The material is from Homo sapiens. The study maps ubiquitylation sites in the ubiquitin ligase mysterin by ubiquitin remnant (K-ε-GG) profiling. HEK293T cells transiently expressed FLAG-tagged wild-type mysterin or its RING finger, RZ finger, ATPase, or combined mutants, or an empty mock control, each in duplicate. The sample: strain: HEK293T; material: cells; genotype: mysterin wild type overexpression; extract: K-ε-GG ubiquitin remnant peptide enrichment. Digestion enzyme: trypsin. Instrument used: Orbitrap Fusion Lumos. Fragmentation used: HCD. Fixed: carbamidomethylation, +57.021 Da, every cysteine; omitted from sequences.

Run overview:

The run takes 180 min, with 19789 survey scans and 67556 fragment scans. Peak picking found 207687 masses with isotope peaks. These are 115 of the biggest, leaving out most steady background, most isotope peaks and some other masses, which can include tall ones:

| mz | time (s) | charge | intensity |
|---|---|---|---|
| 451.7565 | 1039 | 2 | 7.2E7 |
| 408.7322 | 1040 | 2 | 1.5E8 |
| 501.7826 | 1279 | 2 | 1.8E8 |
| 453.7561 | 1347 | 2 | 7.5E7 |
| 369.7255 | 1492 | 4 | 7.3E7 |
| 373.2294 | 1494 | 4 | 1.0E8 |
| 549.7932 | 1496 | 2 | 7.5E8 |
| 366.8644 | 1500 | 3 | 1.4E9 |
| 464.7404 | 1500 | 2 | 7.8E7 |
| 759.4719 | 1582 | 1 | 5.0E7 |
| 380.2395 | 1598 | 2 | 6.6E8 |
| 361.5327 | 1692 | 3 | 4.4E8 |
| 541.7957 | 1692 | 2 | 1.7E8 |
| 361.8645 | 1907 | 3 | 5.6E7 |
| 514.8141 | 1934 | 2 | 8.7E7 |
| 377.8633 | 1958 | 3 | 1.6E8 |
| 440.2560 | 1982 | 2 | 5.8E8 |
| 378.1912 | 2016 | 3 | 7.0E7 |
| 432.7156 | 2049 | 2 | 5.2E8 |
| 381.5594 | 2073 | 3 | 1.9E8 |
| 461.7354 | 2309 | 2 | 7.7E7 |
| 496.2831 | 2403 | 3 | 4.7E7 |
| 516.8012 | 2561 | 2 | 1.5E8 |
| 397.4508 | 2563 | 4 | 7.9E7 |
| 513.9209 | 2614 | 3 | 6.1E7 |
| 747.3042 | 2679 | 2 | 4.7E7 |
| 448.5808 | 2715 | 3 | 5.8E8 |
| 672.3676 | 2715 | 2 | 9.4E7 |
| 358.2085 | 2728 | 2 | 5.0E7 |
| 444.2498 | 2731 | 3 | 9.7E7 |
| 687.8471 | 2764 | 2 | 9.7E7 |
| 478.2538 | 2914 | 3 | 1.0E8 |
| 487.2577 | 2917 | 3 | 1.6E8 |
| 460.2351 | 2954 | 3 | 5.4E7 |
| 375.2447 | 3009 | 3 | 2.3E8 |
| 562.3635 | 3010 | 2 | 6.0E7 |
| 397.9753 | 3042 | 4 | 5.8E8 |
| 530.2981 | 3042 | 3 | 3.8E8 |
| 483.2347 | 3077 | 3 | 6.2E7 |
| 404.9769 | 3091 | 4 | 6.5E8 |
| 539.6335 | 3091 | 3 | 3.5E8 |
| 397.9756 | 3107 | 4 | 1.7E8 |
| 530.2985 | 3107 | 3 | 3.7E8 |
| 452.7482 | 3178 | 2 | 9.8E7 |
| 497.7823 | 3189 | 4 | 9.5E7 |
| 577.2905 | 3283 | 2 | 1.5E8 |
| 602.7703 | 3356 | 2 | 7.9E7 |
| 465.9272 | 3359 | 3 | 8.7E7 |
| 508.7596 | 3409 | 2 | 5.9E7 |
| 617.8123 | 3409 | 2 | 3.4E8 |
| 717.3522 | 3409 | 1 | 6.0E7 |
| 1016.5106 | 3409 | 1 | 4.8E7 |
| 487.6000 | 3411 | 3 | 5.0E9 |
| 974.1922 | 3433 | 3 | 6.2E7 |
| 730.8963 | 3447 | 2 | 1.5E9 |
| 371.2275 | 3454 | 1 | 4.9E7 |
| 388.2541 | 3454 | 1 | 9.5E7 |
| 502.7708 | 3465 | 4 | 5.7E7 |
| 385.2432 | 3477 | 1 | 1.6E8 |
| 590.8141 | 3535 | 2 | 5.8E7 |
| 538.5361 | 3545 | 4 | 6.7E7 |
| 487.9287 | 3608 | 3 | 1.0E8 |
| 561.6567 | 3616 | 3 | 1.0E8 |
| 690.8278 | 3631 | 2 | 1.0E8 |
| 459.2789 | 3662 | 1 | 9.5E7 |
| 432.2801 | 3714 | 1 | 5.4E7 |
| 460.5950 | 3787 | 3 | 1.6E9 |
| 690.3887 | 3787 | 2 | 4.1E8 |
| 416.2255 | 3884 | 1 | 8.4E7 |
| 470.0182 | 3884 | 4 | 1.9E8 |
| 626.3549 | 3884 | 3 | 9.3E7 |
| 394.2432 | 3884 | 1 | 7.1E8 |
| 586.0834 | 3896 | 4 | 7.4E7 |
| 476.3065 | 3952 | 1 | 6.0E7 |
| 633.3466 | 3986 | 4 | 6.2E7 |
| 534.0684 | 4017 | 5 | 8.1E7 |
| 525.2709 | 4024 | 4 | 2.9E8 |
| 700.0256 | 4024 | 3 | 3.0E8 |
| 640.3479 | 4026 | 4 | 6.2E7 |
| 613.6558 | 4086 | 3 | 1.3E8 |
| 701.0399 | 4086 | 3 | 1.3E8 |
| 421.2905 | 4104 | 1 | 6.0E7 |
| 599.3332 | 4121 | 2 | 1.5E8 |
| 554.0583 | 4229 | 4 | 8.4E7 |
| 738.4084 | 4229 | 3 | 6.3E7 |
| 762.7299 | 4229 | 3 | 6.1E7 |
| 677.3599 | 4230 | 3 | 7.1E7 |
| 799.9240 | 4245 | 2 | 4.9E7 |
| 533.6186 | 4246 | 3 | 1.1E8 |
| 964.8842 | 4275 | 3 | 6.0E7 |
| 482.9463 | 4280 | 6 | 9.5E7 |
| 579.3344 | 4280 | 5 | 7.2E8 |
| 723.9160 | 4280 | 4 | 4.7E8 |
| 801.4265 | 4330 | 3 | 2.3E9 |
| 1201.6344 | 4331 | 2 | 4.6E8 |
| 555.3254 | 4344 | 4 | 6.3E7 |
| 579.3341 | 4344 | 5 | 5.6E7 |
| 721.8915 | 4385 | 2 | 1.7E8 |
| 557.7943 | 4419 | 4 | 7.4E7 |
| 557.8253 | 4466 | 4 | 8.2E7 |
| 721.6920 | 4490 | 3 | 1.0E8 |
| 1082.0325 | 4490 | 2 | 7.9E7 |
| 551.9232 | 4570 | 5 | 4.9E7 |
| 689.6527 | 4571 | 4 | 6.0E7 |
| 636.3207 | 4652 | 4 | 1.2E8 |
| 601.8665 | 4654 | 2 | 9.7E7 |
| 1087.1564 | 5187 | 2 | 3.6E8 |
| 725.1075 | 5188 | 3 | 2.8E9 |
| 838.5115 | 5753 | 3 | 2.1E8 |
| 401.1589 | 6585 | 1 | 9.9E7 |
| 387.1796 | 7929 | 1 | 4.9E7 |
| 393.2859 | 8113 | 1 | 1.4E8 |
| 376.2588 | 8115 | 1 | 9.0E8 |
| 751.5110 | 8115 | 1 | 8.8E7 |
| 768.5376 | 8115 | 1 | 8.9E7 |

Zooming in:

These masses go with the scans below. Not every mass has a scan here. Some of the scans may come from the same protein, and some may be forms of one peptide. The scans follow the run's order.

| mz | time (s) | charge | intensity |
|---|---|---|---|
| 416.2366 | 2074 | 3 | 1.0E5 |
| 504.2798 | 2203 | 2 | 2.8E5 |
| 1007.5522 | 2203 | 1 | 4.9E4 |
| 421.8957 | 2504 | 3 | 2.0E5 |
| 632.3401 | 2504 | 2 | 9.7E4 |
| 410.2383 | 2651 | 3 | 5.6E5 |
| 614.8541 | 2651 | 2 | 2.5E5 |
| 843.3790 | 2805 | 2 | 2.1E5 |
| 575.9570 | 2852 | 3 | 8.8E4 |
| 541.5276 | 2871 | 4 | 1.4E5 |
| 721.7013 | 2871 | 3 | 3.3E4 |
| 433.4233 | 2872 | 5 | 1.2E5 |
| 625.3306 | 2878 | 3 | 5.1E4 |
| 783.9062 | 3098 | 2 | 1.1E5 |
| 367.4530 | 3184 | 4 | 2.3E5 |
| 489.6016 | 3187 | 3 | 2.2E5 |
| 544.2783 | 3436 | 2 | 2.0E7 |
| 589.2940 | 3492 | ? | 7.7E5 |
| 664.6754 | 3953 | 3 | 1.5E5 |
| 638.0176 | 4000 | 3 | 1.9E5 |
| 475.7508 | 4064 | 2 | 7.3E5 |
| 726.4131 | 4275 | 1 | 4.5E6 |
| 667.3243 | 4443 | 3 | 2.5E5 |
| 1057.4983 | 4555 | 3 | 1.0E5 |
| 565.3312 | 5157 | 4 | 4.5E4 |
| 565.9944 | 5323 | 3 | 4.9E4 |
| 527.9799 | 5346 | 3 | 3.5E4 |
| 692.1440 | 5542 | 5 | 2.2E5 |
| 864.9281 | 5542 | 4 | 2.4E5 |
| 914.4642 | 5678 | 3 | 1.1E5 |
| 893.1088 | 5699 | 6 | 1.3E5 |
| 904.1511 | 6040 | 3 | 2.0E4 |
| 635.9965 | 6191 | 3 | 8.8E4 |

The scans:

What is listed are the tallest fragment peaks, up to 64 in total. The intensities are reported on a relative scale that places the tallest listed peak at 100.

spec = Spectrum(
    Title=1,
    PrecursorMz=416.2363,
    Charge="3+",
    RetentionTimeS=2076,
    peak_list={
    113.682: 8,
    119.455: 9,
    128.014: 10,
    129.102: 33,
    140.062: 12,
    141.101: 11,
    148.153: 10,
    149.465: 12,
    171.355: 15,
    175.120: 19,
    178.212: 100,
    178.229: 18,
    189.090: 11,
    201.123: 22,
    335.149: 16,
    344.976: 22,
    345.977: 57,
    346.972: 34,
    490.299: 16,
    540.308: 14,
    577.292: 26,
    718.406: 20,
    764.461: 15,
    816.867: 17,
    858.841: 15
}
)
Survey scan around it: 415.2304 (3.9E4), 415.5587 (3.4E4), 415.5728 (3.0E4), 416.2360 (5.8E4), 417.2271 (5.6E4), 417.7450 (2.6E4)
Proposed peptide: KVTEVIK(gg)CR
Estimated probability: 90%
Protein: Uncharacterized protein CXorf38 (CXorf38, Q8TB03)
Assigned peaks:
y1 175.120
y2 335.149
y3 577.292
b5-NH3 540.308

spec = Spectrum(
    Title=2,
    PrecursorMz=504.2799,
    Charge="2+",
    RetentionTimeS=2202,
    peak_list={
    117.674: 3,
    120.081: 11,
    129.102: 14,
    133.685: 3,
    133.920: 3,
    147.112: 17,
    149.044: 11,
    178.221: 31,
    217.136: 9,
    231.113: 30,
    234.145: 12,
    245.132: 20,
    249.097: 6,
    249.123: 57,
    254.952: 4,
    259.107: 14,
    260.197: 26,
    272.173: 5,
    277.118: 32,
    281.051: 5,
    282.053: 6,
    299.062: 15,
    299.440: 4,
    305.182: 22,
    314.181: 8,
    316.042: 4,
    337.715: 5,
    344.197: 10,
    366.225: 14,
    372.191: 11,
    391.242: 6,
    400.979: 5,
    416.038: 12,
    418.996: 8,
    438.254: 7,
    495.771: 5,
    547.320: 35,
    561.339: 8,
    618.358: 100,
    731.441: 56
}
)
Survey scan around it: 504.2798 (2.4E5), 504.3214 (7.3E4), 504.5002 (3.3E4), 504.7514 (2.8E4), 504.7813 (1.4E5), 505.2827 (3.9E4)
Proposed peptide: EFIAK(gg)ASK
Estimated probability: 99%
Protein: RCC1 and BTB domain-containing protein 1 (RCBTB1, Q8NDN9)
Assigned peaks:
y1 147.112
y2 234.145
y3 305.182
y4 547.320
y5 618.358
y6 731.441
y6²⁺ 366.225
b2 277.118
y1-H2O 129.102
b2-H2O 259.107
b3-H2O 372.191
a2 249.123
prec-NH3²⁺ 495.771
int. AK(gg) 314.181
immonium F 120.081

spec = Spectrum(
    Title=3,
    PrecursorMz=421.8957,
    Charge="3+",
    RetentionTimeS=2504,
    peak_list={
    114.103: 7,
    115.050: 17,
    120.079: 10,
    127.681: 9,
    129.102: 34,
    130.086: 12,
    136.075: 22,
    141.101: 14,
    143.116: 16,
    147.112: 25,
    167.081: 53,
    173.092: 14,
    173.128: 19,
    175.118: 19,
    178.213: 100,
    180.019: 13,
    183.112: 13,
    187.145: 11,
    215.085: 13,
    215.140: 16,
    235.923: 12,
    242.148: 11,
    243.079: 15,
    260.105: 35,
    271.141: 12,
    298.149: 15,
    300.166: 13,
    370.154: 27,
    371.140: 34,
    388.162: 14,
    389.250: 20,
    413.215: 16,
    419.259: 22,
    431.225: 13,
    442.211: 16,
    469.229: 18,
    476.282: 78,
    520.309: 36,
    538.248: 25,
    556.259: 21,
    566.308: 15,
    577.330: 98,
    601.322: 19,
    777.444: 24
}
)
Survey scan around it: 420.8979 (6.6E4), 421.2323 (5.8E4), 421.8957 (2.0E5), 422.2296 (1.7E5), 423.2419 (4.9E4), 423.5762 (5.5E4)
Proposed peptide: QMQVSLTSK(gg)K
Estimated probability: 99%
Protein: Proteinase-activated receptor 2 (F2RL1, P55085)
Assigned peaks:
y1 147.112
y2 389.250
y3 476.282
y4 577.330
y6 777.444
b2 260.105
b3 388.162
y1-H2O 129.102
y1-NH3 130.086
b2-NH3 243.079
b3-H2O 370.154
b3-NH3 371.140
b5-H2O 556.259
int. LT-CO 187.145
int. LT 215.140
int. TSK(gg)-H2O 413.215
int. TSK(gg) 431.225

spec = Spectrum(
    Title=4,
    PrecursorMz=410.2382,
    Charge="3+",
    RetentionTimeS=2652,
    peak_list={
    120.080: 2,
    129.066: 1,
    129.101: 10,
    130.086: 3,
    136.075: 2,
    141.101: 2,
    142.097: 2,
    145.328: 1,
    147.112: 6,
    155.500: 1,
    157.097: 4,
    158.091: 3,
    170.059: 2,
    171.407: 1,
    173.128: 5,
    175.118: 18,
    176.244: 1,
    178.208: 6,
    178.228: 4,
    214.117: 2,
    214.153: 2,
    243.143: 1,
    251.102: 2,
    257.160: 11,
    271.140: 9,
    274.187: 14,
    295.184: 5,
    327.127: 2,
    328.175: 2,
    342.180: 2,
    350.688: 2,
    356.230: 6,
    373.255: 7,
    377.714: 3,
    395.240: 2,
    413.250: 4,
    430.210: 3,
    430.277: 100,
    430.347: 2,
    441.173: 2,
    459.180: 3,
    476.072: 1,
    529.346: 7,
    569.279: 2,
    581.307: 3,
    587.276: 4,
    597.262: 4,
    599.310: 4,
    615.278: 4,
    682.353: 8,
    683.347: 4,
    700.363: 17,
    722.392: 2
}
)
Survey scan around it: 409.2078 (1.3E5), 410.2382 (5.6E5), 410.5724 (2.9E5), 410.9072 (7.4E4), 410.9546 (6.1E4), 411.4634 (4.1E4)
Proposed peptide: LK(gg)AGDTVGVVR
Estimated probability: 99%
Protein: Neuralized-like protein 4 (NEURL4, Q96JN8)
Assigned peaks:
y1 175.118
y2 274.187
y3 373.255
y4 430.277
y5 529.346
b2 356.230
b5 599.310
b6 700.363
b6²⁺ 350.688
y1-NH3 158.091
y2-NH3 257.160
y4-NH3 413.250
b5-H2O 581.307
b6-H2O 682.353
int. AG 129.066
int. VG-CO 129.101
int. VG 157.097

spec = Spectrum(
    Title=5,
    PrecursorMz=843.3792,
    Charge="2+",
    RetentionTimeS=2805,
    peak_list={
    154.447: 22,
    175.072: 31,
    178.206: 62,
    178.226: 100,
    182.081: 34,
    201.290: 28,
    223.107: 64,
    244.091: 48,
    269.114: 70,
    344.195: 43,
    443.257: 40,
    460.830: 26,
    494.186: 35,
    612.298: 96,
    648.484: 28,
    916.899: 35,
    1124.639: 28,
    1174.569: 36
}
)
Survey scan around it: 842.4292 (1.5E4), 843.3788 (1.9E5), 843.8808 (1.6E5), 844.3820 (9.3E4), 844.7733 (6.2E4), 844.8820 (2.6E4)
Proposed peptide: SSSYSSSSTTVK(gg)TSY
Estimated probability: 90%
Protein: Proteinase-activated receptor 2 (F2RL1, P55085)
Assigned peaks:
y1 182.081
y2 269.114
y4 612.298
y10 1174.569
b2 175.072
b3-H2O 244.091
b5-H2O 494.186
int. K(gg)T 344.195

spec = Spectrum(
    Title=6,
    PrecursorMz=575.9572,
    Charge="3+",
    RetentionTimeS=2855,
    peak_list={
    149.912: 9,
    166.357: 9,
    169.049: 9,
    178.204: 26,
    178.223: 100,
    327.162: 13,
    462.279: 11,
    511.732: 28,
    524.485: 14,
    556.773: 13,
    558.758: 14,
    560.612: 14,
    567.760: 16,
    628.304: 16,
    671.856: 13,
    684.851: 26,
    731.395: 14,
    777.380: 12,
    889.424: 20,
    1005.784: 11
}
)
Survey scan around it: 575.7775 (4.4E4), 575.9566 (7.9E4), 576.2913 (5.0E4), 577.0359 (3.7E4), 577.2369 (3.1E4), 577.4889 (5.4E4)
Proposed peptide: DK(gg)LGDHQSPATPAFK
Estimated probability: 90%
Protein: Gem-associated protein 5 (GEMIN5, Q8TEQ6)
Assigned peaks:
y4 462.279
y7 731.395
y12²⁺ 628.304
y13²⁺ 684.851

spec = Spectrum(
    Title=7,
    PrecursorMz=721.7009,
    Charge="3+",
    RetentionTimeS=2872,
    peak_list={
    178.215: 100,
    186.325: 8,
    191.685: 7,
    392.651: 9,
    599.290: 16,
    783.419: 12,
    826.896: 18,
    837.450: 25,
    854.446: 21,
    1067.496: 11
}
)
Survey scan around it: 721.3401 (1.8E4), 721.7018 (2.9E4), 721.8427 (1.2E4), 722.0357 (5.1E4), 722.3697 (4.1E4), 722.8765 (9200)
Proposed peptide: LLFHPNCGQK(gg)AAITHEGR
Estimated probability: 90%
Protein: Neuralized-like protein 4 (NEURL4, Q96JN8)
Assigned peaks:
y5 599.290
y7 783.419
y8 854.446
y14²⁺ 826.896
b9 1067.496

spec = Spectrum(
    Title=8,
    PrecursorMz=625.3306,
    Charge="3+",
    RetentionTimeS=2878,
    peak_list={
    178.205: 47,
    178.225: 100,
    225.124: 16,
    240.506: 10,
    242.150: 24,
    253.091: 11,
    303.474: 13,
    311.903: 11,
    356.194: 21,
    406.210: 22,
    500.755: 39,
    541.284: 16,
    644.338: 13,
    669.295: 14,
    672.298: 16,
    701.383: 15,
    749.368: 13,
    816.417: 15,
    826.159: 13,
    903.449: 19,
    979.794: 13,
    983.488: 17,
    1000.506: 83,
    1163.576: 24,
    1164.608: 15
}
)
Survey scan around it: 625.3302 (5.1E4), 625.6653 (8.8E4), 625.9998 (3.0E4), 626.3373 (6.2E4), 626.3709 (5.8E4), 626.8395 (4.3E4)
Proposed peptide: LQNIK(gg)YPSATNNTPAK
Estimated probability: 90%
Protein: Gem-associated protein 5 (GEMIN5, Q8TEQ6)
Assigned peaks:
y6 644.338
y8 816.417
y9 903.449
y10 1000.506
y10²⁺ 500.755
y11 1163.576
b2 242.150
b3 356.194
y10-NH3 983.488
b2-NH3 225.124
int. K(gg)Y 406.210

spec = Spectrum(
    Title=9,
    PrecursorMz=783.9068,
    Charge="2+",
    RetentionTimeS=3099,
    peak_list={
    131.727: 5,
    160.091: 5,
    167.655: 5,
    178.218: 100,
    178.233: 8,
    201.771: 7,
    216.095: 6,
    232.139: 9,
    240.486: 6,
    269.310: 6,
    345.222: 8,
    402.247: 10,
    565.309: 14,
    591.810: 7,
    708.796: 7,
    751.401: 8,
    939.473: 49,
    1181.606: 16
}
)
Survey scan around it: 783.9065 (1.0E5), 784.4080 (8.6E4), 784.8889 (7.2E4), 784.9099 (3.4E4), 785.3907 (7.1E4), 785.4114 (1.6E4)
Proposed peptide: VASQK(gg)GMSVYGLGR
Estimated probability: 99%
Protein: Calponin-3 (CNN3, Q15417)
Assigned peaks:
y2 232.139
y3 345.222
y4 402.247
y5 565.309
y7 751.401
y9 939.473
y10 1181.606
int. SQ 216.095

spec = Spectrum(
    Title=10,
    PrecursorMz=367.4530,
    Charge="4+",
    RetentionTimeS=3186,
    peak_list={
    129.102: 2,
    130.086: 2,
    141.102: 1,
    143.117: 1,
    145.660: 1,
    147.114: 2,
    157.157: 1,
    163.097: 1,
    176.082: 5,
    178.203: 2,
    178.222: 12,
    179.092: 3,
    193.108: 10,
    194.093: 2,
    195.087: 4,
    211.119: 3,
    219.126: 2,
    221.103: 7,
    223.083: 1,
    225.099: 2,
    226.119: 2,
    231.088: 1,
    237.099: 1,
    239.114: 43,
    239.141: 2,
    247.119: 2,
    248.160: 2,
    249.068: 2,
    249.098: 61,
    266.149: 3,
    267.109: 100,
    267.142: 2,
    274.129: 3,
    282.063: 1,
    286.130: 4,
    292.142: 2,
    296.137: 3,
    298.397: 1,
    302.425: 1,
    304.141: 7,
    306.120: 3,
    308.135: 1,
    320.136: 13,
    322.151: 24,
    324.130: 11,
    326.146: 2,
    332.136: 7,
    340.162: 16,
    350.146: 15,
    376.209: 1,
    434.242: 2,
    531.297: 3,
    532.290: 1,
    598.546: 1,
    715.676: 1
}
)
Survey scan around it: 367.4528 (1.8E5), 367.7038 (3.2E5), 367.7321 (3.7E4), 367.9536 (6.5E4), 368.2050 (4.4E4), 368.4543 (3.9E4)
Proposed peptide: FPQIK(gg)AHPWTK
Estimated probability: 90%
Protein: Glycogen synthase kinase-3 beta (GSK3B, P49841) (or a close relative)
Assigned peaks:
y1 147.114
y2 248.160
y3 434.242
y4 531.297
y4²⁺ 266.149
y1-H2O 129.102
y1-NH3 130.086

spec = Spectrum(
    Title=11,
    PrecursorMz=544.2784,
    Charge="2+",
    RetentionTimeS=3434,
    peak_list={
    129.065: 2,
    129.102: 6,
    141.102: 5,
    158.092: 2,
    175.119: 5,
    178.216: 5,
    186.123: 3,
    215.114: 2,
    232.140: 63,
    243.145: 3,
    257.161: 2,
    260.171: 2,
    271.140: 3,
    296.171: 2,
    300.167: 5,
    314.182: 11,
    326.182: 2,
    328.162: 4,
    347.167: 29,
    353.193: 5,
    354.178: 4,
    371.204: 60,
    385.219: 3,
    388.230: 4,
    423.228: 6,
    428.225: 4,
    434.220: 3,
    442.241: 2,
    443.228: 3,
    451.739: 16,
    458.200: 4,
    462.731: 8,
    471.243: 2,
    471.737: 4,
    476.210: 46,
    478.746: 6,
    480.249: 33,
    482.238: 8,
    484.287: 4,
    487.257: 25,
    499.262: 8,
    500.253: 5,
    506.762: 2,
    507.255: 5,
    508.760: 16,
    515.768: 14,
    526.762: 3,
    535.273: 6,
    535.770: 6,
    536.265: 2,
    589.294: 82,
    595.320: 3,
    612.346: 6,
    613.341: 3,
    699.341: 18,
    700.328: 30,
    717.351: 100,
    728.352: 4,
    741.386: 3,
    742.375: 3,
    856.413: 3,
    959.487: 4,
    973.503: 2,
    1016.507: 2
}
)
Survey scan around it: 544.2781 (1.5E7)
Proposed peptide: K(gg)AGDALNER
Estimated probability: 35%
Alternative assignments: AGVQKEGENR (confidence 20%)
The evidence is split between these peptides.
Protein: Nebulin (NEB, P20929), if the peptide is right
Assigned peaks (first sequence):
y1 175.119
y6 717.351
b2 314.182
b3 371.204
y1-NH3 158.092
y6-H2O 699.341
y6-NH3 700.328
b2-H2O 296.171
b3-H2O 353.193
b3-NH3 354.178
prec-H2O²⁺ 535.273
prec-NH3²⁺ 535.770

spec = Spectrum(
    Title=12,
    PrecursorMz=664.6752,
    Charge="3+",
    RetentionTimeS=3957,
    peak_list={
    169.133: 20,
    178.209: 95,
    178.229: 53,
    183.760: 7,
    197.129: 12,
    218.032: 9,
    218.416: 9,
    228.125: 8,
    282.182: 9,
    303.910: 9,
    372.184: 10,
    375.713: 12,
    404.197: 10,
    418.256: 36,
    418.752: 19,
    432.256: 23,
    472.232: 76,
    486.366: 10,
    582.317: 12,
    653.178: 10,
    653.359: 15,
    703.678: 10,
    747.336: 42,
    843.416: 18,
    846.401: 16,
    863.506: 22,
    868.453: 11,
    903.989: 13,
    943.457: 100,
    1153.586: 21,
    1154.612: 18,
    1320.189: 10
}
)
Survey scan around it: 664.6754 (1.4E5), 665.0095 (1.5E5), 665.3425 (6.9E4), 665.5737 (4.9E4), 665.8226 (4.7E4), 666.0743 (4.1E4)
Proposed peptide: ADPAIK(gg)EPLPVEDVCPK
Estimated probability: 90%
Protein: A-kinase anchor protein 1, mitochondrial (AKAP1, Q92667)
Assigned peaks:
y3 404.197
y6 747.336
y7 846.401
y8 943.457
y8²⁺ 472.232
y10 1153.586
int. PAI 282.182
int. PAIK(gg)E 653.359

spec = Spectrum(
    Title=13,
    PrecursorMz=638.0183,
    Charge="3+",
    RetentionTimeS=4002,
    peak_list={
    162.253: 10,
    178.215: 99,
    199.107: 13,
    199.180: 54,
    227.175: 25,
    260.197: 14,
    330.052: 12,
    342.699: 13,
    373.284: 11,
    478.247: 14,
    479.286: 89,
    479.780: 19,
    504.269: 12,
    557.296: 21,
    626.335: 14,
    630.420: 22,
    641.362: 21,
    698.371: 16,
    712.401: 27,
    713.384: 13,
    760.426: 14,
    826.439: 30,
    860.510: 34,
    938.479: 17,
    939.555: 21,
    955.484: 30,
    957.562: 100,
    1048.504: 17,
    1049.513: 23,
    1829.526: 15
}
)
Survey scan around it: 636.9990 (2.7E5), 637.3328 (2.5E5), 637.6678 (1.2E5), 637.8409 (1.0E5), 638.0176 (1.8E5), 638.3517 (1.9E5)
Proposed peptide: LK(gg)GIDANEPTEGSILLK
Estimated probability: 99%
Protein: Sodium/hydrogen exchanger 9B2 (SLC9B2, Q86UD5)
Assigned peaks:
y2 260.197
y3 373.284
y6 630.420
y8 860.510
y9 957.562
y9²⁺ 479.286
b5 641.362
b6 712.401
b7 826.439
b8 955.484
b8²⁺ 478.247
y9-H2O 939.555
int. PT 199.107
int. IL-CO 199.180
int. IL 227.175

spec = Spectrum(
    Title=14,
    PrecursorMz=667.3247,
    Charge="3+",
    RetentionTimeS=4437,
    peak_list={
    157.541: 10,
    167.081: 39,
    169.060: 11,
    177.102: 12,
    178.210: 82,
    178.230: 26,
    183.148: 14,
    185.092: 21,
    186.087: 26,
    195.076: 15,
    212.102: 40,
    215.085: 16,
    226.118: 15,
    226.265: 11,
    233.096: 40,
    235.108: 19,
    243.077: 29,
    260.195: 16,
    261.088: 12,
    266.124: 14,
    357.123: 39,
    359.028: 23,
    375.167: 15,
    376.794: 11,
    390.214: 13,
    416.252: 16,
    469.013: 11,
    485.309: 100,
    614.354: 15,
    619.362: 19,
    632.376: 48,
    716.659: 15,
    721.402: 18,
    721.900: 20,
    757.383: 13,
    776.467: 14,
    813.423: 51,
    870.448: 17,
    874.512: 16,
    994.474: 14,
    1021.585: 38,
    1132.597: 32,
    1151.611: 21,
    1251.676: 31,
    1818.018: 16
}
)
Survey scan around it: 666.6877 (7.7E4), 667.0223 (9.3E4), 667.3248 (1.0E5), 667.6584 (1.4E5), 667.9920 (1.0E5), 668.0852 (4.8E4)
Proposed peptide: EMNPNYTEFK(gg)FPQIK
Estimated probability: 99%
Protein: Glycogen synthase kinase-3 beta (GSK3B, P49841) (or a close relative)
Assigned peaks:
y2 260.195
y4 485.309
y5 632.376
y6 874.512
y7 1021.585
y9 1251.676
y12²⁺ 813.423
y13²⁺ 870.448
b2 261.088
b2-H2O 243.077
b3-H2O 357.123
a2 233.096
int. NP 212.102
int. PQ 226.118
int. PNY 375.167
int. FK(gg) 390.214

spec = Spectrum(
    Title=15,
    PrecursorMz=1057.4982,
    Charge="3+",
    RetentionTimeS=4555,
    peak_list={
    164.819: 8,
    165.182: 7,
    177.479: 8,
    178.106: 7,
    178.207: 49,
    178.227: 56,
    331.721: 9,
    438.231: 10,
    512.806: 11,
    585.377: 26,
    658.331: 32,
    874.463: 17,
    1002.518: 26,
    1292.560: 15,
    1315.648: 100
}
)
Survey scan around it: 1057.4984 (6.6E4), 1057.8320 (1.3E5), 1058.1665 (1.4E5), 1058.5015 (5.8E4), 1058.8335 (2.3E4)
Proposed peptide: FLNK(gg)SSEDDAASESFLPSEGASSDPVTLR
Estimated probability: 60%
Protein: E3 ubiquitin-protein ligase AMFR (AMFR, Q9UKV5), if the peptide is right
Assigned peaks:
y5 585.377
y8 874.463
y10 1002.518
y13 1315.648
y13²⁺ 658.331
b11 1292.560

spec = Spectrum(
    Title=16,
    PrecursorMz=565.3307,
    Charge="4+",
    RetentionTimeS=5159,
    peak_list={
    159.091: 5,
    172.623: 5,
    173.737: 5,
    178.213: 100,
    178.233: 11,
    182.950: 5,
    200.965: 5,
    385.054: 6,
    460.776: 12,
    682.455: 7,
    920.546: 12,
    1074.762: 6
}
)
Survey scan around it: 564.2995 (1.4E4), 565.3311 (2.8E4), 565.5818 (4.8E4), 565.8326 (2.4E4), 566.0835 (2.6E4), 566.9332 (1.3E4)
Proposed peptide: KVDLIIWEIEVPK(gg)HLVGR
Estimated probability: 60%
Protein: A-kinase anchor protein 1, mitochondrial (AKAP1, Q92667), if the peptide is right
Assigned peaks:
y7 920.546
y7²⁺ 460.776
b6 682.455
immonium W 159.091

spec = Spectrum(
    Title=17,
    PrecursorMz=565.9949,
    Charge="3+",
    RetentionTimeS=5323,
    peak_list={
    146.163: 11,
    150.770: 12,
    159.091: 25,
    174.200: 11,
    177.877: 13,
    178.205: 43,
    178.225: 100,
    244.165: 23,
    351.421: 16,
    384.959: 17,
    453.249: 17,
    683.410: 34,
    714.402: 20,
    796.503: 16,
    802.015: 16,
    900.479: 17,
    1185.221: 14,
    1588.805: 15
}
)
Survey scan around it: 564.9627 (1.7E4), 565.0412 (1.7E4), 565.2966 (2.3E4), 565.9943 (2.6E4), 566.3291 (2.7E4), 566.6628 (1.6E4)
Proposed peptide: K(gg)VDLIIWEIEVPK
Estimated probability: 90%
Protein: A-kinase anchor protein 1, mitochondrial (AKAP1, Q92667)
Assigned peaks:
y2 244.165
y6 714.402
y7 900.479
b5 683.410
immonium W 159.091

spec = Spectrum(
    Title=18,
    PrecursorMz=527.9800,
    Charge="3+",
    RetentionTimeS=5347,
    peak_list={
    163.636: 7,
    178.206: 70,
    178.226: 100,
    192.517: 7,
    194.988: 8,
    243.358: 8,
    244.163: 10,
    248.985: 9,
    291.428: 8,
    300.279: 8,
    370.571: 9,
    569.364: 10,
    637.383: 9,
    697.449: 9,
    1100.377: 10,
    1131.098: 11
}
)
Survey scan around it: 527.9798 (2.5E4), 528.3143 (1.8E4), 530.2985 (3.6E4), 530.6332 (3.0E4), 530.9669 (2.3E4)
Proposed peptide: KVDLIIWEIEVPK
Estimated probability: 60%
Protein: A-kinase anchor protein 1, mitochondrial (AKAP1, Q92667), if the peptide is right
Assigned peaks:
y2 244.163
b5 569.364

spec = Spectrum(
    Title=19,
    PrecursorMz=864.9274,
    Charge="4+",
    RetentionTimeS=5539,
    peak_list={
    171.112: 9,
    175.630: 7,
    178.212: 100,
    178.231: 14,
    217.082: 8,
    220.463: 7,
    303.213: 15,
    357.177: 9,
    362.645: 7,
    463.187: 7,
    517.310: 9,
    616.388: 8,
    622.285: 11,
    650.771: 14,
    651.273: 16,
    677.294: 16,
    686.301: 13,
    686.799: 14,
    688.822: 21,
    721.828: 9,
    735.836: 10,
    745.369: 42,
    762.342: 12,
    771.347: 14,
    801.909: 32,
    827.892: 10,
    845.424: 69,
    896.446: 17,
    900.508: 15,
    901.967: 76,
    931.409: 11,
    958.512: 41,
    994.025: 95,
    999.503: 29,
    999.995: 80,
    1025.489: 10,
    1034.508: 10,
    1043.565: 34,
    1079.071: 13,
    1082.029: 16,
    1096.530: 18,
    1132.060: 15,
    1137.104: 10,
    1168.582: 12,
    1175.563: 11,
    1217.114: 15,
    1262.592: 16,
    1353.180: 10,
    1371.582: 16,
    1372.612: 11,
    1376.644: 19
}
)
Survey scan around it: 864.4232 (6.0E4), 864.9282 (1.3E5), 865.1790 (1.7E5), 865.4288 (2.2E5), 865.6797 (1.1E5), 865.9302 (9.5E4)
Proposed peptide: GLADKQGPEECDAVALLSLINSCDHFVVDRK
Estimated probability: 99%
Protein: Uncharacterized protein CXorf38 (CXorf38, Q8TB03)
Assigned peaks:
y2 303.213
y4 517.310
y5 616.388
y7 900.508
y9 1175.563
y10 1262.592
y11 1376.644
y11²⁺ 688.822
y12²⁺ 745.369
y13²⁺ 801.909
y14²⁺ 845.424
y15²⁺ 901.967
y16²⁺ 958.512
y17²⁺ 994.025
y18²⁺ 1043.565
y19²⁺ 1079.071
b2 171.112
b4 357.177
b9 896.446
b10 1025.489
b12²⁺ 650.771
b13 1371.582
b13²⁺ 686.301
b14²⁺ 735.836
b15²⁺ 771.347
b16²⁺ 827.892
b13-H2O²⁺ 677.294
b15-H2O²⁺ 762.342
b12²⁺ iso1 651.273
b13²⁺ iso1 686.799

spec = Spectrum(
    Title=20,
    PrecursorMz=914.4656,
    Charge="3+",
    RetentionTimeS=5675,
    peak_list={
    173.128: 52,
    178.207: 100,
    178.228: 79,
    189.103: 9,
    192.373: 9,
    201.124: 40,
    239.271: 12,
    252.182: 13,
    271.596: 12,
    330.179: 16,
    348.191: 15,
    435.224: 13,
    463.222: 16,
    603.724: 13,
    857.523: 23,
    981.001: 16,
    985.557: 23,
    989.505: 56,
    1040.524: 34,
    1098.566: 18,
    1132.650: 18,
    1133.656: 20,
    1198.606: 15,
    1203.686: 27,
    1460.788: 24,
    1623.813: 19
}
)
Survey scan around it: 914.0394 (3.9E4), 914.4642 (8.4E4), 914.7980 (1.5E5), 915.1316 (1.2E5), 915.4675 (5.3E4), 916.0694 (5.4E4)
Proposed peptide: SIFSLDTPEQYQEAFQK(gg)LQNIK
Estimated probability: 75%
Alternative assignments: SIFSLDTPEQYQEAFQKLQNIK(gg) (confidence 10%)
The doubt is over which residue is modified.
Protein: Gem-associated protein 5 (GEMIN5, Q8TEQ6)
Assigned peaks (first sequence):
y6 857.523
y8 1132.650
y9 1203.686
y11 1460.788
y15²⁺ 989.505
b2 201.124
b3 348.191
b4 435.224
y15-NH3²⁺ 981.001
b3-H2O 330.179
a2 173.128
int. FSLD 463.222
y8 iso1 1133.656

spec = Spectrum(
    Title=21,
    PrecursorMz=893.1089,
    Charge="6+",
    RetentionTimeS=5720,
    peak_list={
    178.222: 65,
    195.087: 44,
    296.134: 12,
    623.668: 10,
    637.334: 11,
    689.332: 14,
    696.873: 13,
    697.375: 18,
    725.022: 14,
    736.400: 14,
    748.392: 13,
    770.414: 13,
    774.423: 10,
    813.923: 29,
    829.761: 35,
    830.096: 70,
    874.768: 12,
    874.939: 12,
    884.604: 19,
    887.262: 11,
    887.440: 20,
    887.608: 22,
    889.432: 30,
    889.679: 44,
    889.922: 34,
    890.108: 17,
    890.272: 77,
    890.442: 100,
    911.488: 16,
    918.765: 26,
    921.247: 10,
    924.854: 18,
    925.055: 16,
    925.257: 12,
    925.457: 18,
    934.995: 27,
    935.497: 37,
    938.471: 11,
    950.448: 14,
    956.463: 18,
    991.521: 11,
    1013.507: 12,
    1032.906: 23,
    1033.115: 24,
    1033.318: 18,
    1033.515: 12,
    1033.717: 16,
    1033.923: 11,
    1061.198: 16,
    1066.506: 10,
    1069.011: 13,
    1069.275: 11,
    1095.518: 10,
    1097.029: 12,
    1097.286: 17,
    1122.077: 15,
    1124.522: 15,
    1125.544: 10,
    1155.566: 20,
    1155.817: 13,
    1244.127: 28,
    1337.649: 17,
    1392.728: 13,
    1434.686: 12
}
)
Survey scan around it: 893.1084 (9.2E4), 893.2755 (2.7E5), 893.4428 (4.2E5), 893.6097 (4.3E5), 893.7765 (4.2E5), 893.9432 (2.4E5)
Proposed peptide: unidentified

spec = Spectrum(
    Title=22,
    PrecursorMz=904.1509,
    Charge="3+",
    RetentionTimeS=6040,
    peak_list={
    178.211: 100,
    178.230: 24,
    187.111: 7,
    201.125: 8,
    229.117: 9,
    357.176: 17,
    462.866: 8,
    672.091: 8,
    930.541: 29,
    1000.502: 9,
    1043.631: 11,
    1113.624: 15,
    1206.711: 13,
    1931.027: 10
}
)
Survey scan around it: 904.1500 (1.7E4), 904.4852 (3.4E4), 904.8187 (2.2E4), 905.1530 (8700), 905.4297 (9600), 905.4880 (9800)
Proposed peptide: DLQEPVVPDPDVSIYLPVLK(gg)TMK
Estimated probability: 55%
Protein: Checkpoint protein HUS1 (HUS1, O60921), if the peptide is right
Assigned peaks:
y7 930.541
y8 1043.631
y9 1206.711
b2 229.117
b3 357.176
a2 201.125

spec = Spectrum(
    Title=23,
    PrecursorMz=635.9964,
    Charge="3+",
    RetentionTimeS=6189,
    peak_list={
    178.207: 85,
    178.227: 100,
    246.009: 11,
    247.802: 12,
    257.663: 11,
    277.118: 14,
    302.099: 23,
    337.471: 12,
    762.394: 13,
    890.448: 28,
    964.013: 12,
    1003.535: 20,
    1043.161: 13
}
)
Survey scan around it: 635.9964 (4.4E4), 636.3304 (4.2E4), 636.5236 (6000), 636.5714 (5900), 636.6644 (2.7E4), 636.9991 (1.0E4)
Proposed peptide: DGELFEIVIQK(gg)MVDR
Estimated probability: 90%
Protein: Neuralized-like protein 4 (NEURL4, Q96JN8)
Assigned peaks:
y5 762.394
y6 890.448
y7 1003.535
b3 302.099

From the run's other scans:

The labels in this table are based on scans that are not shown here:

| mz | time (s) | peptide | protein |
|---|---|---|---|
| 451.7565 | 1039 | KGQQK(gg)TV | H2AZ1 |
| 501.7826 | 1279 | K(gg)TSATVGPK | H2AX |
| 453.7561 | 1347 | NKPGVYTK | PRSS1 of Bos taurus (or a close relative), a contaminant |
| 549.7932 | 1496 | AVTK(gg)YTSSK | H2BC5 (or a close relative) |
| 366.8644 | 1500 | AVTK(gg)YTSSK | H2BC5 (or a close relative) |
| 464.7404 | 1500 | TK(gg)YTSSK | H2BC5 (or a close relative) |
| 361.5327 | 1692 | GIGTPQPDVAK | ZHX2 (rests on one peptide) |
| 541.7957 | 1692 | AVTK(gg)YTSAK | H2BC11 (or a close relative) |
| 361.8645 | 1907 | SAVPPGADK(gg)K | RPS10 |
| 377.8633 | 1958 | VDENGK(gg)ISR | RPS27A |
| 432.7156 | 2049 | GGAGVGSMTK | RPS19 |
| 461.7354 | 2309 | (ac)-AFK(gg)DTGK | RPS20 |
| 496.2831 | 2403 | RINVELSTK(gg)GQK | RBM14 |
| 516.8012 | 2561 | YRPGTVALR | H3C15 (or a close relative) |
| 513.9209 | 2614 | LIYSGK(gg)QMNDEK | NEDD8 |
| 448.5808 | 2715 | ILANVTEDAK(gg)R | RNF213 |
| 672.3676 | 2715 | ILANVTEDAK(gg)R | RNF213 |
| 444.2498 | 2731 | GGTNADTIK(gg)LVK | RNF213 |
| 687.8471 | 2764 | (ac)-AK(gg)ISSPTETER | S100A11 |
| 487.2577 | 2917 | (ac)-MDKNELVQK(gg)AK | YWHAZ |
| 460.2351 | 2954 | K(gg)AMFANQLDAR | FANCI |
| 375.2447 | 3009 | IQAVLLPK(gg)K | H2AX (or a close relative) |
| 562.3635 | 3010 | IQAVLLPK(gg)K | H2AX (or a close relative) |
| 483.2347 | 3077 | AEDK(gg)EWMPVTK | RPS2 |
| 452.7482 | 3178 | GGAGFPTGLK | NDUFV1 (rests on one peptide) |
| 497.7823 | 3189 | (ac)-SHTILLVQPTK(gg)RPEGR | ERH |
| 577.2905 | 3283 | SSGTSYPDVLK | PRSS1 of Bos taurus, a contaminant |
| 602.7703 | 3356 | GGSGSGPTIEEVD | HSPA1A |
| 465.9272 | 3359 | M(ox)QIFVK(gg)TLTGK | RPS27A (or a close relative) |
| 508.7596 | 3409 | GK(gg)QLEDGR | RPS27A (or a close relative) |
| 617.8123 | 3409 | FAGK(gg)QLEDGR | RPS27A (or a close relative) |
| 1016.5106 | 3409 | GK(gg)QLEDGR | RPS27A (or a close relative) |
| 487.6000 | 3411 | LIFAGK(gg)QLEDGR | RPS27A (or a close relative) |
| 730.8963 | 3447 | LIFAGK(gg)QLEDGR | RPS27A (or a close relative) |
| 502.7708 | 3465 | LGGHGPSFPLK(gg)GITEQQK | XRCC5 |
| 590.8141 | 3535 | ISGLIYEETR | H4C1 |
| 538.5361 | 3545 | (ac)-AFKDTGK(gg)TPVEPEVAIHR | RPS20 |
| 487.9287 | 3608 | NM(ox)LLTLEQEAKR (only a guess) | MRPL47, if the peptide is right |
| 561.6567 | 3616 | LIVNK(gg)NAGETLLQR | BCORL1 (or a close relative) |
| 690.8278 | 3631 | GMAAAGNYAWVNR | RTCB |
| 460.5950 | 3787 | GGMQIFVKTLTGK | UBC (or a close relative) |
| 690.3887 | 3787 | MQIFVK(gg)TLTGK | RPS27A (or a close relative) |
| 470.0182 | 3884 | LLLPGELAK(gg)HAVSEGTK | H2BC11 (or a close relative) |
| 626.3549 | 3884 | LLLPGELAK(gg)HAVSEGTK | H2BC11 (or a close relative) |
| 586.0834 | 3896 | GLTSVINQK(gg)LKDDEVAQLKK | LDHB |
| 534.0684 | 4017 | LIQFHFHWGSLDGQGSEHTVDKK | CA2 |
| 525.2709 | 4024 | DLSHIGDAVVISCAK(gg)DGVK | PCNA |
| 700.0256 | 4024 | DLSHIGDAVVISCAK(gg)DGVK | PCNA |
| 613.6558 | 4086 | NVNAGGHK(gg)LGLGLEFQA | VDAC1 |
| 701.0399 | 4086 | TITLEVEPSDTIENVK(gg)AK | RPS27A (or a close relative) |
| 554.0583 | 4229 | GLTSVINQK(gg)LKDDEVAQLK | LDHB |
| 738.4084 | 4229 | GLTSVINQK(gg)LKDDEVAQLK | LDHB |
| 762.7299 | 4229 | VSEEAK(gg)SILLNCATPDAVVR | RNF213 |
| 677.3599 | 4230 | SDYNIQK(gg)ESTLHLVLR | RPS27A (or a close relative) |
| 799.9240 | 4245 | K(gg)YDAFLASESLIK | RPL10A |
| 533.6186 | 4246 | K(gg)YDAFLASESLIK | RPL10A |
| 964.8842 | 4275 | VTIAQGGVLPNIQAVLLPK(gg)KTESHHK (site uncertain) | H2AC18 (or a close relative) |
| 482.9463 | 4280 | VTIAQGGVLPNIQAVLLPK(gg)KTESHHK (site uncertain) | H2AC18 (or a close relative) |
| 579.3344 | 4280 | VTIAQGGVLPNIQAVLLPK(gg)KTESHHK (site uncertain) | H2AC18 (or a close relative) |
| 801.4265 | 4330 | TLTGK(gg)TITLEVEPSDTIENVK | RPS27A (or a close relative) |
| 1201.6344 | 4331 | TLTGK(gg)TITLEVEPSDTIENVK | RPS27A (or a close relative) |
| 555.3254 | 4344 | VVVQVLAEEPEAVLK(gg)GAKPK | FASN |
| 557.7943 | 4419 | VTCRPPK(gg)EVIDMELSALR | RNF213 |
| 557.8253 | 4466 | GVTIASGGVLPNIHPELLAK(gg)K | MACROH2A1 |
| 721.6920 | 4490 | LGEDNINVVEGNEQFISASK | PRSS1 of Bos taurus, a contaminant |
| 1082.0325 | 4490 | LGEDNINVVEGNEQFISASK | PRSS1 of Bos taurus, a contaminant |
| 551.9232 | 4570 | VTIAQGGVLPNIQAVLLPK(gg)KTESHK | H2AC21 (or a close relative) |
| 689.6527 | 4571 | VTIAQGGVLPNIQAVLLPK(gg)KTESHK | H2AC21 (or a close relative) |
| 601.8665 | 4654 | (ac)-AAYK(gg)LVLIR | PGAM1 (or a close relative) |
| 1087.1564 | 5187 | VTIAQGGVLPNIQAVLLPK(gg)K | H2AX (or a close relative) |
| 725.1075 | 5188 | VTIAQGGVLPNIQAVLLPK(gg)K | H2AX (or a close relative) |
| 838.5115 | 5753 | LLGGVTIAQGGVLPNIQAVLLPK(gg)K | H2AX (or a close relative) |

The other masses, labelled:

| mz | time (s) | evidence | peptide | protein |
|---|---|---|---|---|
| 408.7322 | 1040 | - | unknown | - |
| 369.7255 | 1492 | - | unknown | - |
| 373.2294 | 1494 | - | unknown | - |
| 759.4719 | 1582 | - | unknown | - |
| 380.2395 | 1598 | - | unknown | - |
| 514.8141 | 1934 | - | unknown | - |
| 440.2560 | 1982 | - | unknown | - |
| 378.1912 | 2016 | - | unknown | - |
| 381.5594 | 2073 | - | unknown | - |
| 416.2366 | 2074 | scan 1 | KVTEVIK(gg)CR | CXorf38 |
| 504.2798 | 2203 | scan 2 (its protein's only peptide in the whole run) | EFIAK(gg)ASK | RCBTB1 (rests on one peptide) |
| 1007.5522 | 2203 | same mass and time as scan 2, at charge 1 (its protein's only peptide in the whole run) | EFIAK(gg)ASK | RCBTB1 (rests on one peptide) |
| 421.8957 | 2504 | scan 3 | QMQVSLTSK(gg)K | F2RL1 |
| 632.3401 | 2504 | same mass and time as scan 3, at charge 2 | QMQVSLTSK(gg)K | F2RL1 |
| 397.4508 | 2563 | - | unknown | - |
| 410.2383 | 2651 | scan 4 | LK(gg)AGDTVGVVR | NEURL4 |
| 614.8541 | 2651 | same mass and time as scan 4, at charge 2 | LK(gg)AGDTVGVVR | NEURL4 |
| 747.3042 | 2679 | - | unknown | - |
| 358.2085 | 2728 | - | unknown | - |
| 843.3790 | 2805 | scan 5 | SSSYSSSSTTVK(gg)TSY | F2RL1 |
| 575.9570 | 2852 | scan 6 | DK(gg)LGDHQSPATPAFK | GEMIN5 |
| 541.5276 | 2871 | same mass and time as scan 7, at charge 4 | LLFHPNCGQK(gg)AAITHEGR | NEURL4 |
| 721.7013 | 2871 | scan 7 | LLFHPNCGQK(gg)AAITHEGR | NEURL4 |
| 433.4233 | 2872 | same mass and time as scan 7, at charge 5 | LLFHPNCGQK(gg)AAITHEGR | NEURL4 |
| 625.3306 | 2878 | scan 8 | LQNIK(gg)YPSATNNTPAK | GEMIN5 |
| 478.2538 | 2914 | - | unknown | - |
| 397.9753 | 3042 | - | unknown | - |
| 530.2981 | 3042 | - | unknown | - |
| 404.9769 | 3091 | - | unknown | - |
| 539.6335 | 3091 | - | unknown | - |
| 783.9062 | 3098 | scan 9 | VASQK(gg)GMSVYGLGR | CNN3 |
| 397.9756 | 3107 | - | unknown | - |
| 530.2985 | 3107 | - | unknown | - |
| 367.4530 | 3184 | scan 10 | FPQIK(gg)AHPWTK | GSK3B (or a close relative) |
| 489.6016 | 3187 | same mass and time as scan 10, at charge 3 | FPQIK(gg)AHPWTK | GSK3B (or a close relative) |
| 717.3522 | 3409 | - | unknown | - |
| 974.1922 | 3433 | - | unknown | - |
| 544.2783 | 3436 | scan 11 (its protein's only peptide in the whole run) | K(gg)AGDALNER (only a guess) | NEB, if the peptide is right (rests on one peptide) |
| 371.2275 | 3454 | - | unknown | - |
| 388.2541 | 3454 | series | likely a PEG-type polymer or detergent, in a series with steps of C2H4O | - |
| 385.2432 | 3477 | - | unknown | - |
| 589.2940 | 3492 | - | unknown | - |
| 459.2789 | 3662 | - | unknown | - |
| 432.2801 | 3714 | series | likely a PEG-type polymer or detergent, in a series with steps of C2H4O | - |
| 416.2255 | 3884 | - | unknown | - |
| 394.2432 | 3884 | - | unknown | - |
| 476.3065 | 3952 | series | likely a PEG-type polymer or detergent, in a series with steps of C2H4O | - |
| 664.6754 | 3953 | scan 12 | ADPAIK(gg)EPLPVEDVCPK | AKAP1 |
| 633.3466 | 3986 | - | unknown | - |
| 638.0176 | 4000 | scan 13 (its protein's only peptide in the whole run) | LK(gg)GIDANEPTEGSILLK | SLC9B2 (rests on one peptide) |
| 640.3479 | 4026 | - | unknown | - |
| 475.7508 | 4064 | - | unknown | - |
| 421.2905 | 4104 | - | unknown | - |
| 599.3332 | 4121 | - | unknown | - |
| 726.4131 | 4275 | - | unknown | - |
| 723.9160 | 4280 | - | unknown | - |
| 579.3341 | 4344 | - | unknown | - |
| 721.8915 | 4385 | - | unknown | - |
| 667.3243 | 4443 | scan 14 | EMNPNYTEFK(gg)FPQIK | GSK3B (or a close relative) |
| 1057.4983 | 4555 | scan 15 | FLNK(gg)SSEDDAASESFLPSEGASSDPVTLR (uncertain) | AMFR, if the peptide is right |
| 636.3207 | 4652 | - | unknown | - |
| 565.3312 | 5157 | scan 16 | KVDLIIWEIEVPK(gg)HLVGR (uncertain) | AKAP1, if the peptide is right |
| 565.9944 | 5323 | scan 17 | K(gg)VDLIIWEIEVPK | AKAP1 |
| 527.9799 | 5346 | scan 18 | KVDLIIWEIEVPK (uncertain) | AKAP1, if the peptide is right |
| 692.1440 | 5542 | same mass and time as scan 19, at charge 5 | GLADKQGPEECDAVALLSLINSCDHFVVDRK | CXorf38 |
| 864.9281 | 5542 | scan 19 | GLADKQGPEECDAVALLSLINSCDHFVVDRK | CXorf38 |
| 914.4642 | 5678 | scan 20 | SIFSLDTPEQYQEAFQK(gg)LQNIK (site uncertain) | GEMIN5 |
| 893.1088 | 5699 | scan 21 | unknown | - |
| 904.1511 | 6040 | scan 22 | DLQEPVVPDPDVSIYLPVLK(gg)TMK (uncertain) | HUS1, if the peptide is right |
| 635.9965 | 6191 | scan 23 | DGELFEIVIQK(gg)MVDR | NEURL4 |
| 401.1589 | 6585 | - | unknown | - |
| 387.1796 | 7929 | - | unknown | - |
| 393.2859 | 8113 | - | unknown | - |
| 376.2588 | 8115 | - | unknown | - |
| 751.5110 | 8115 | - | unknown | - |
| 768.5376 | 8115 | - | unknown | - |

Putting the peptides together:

- Scans 1 and 19: 2 peptides of Uncharacterized protein CXorf38 (CXorf38, Q8TB03). These scans cover residues 123-162 of its 319 residues.
- Scans 3 and 5: 2 peptides of Proteinase-activated receptor 2 (F2RL1, P55085). These scans cover residues 369-378 and 383-397 of its 397 residues.
- Scans 4, 7 and 23: 3 peptides of Neuralized-like protein 4 (NEURL4, Q96JN8). These scans cover residues 521-538, 632-642 and 758-772 of its 1562 residues.
- Scans 6, 8 and 20: 3 peptides of Gem-associated protein 5 (GEMIN5, Q8TEQ6). These scans cover residues 1166-1198 and 1260-1274 of its 1508 residues.
- Scans 10 and 14: 2 peptides of Glycogen synthase kinase-3 beta (GSK3B, P49841). These scans cover residues 283-303 of its 420 residues. Each could also come from a close relative.
- Scans 12 and 17: 2 peptides of A-kinase anchor protein 1, mitochondrial (AKAP1, Q92667). These scans cover residues 50-66 and 604-616 of its 903 residues. Scans 16 and 18 may belong here too.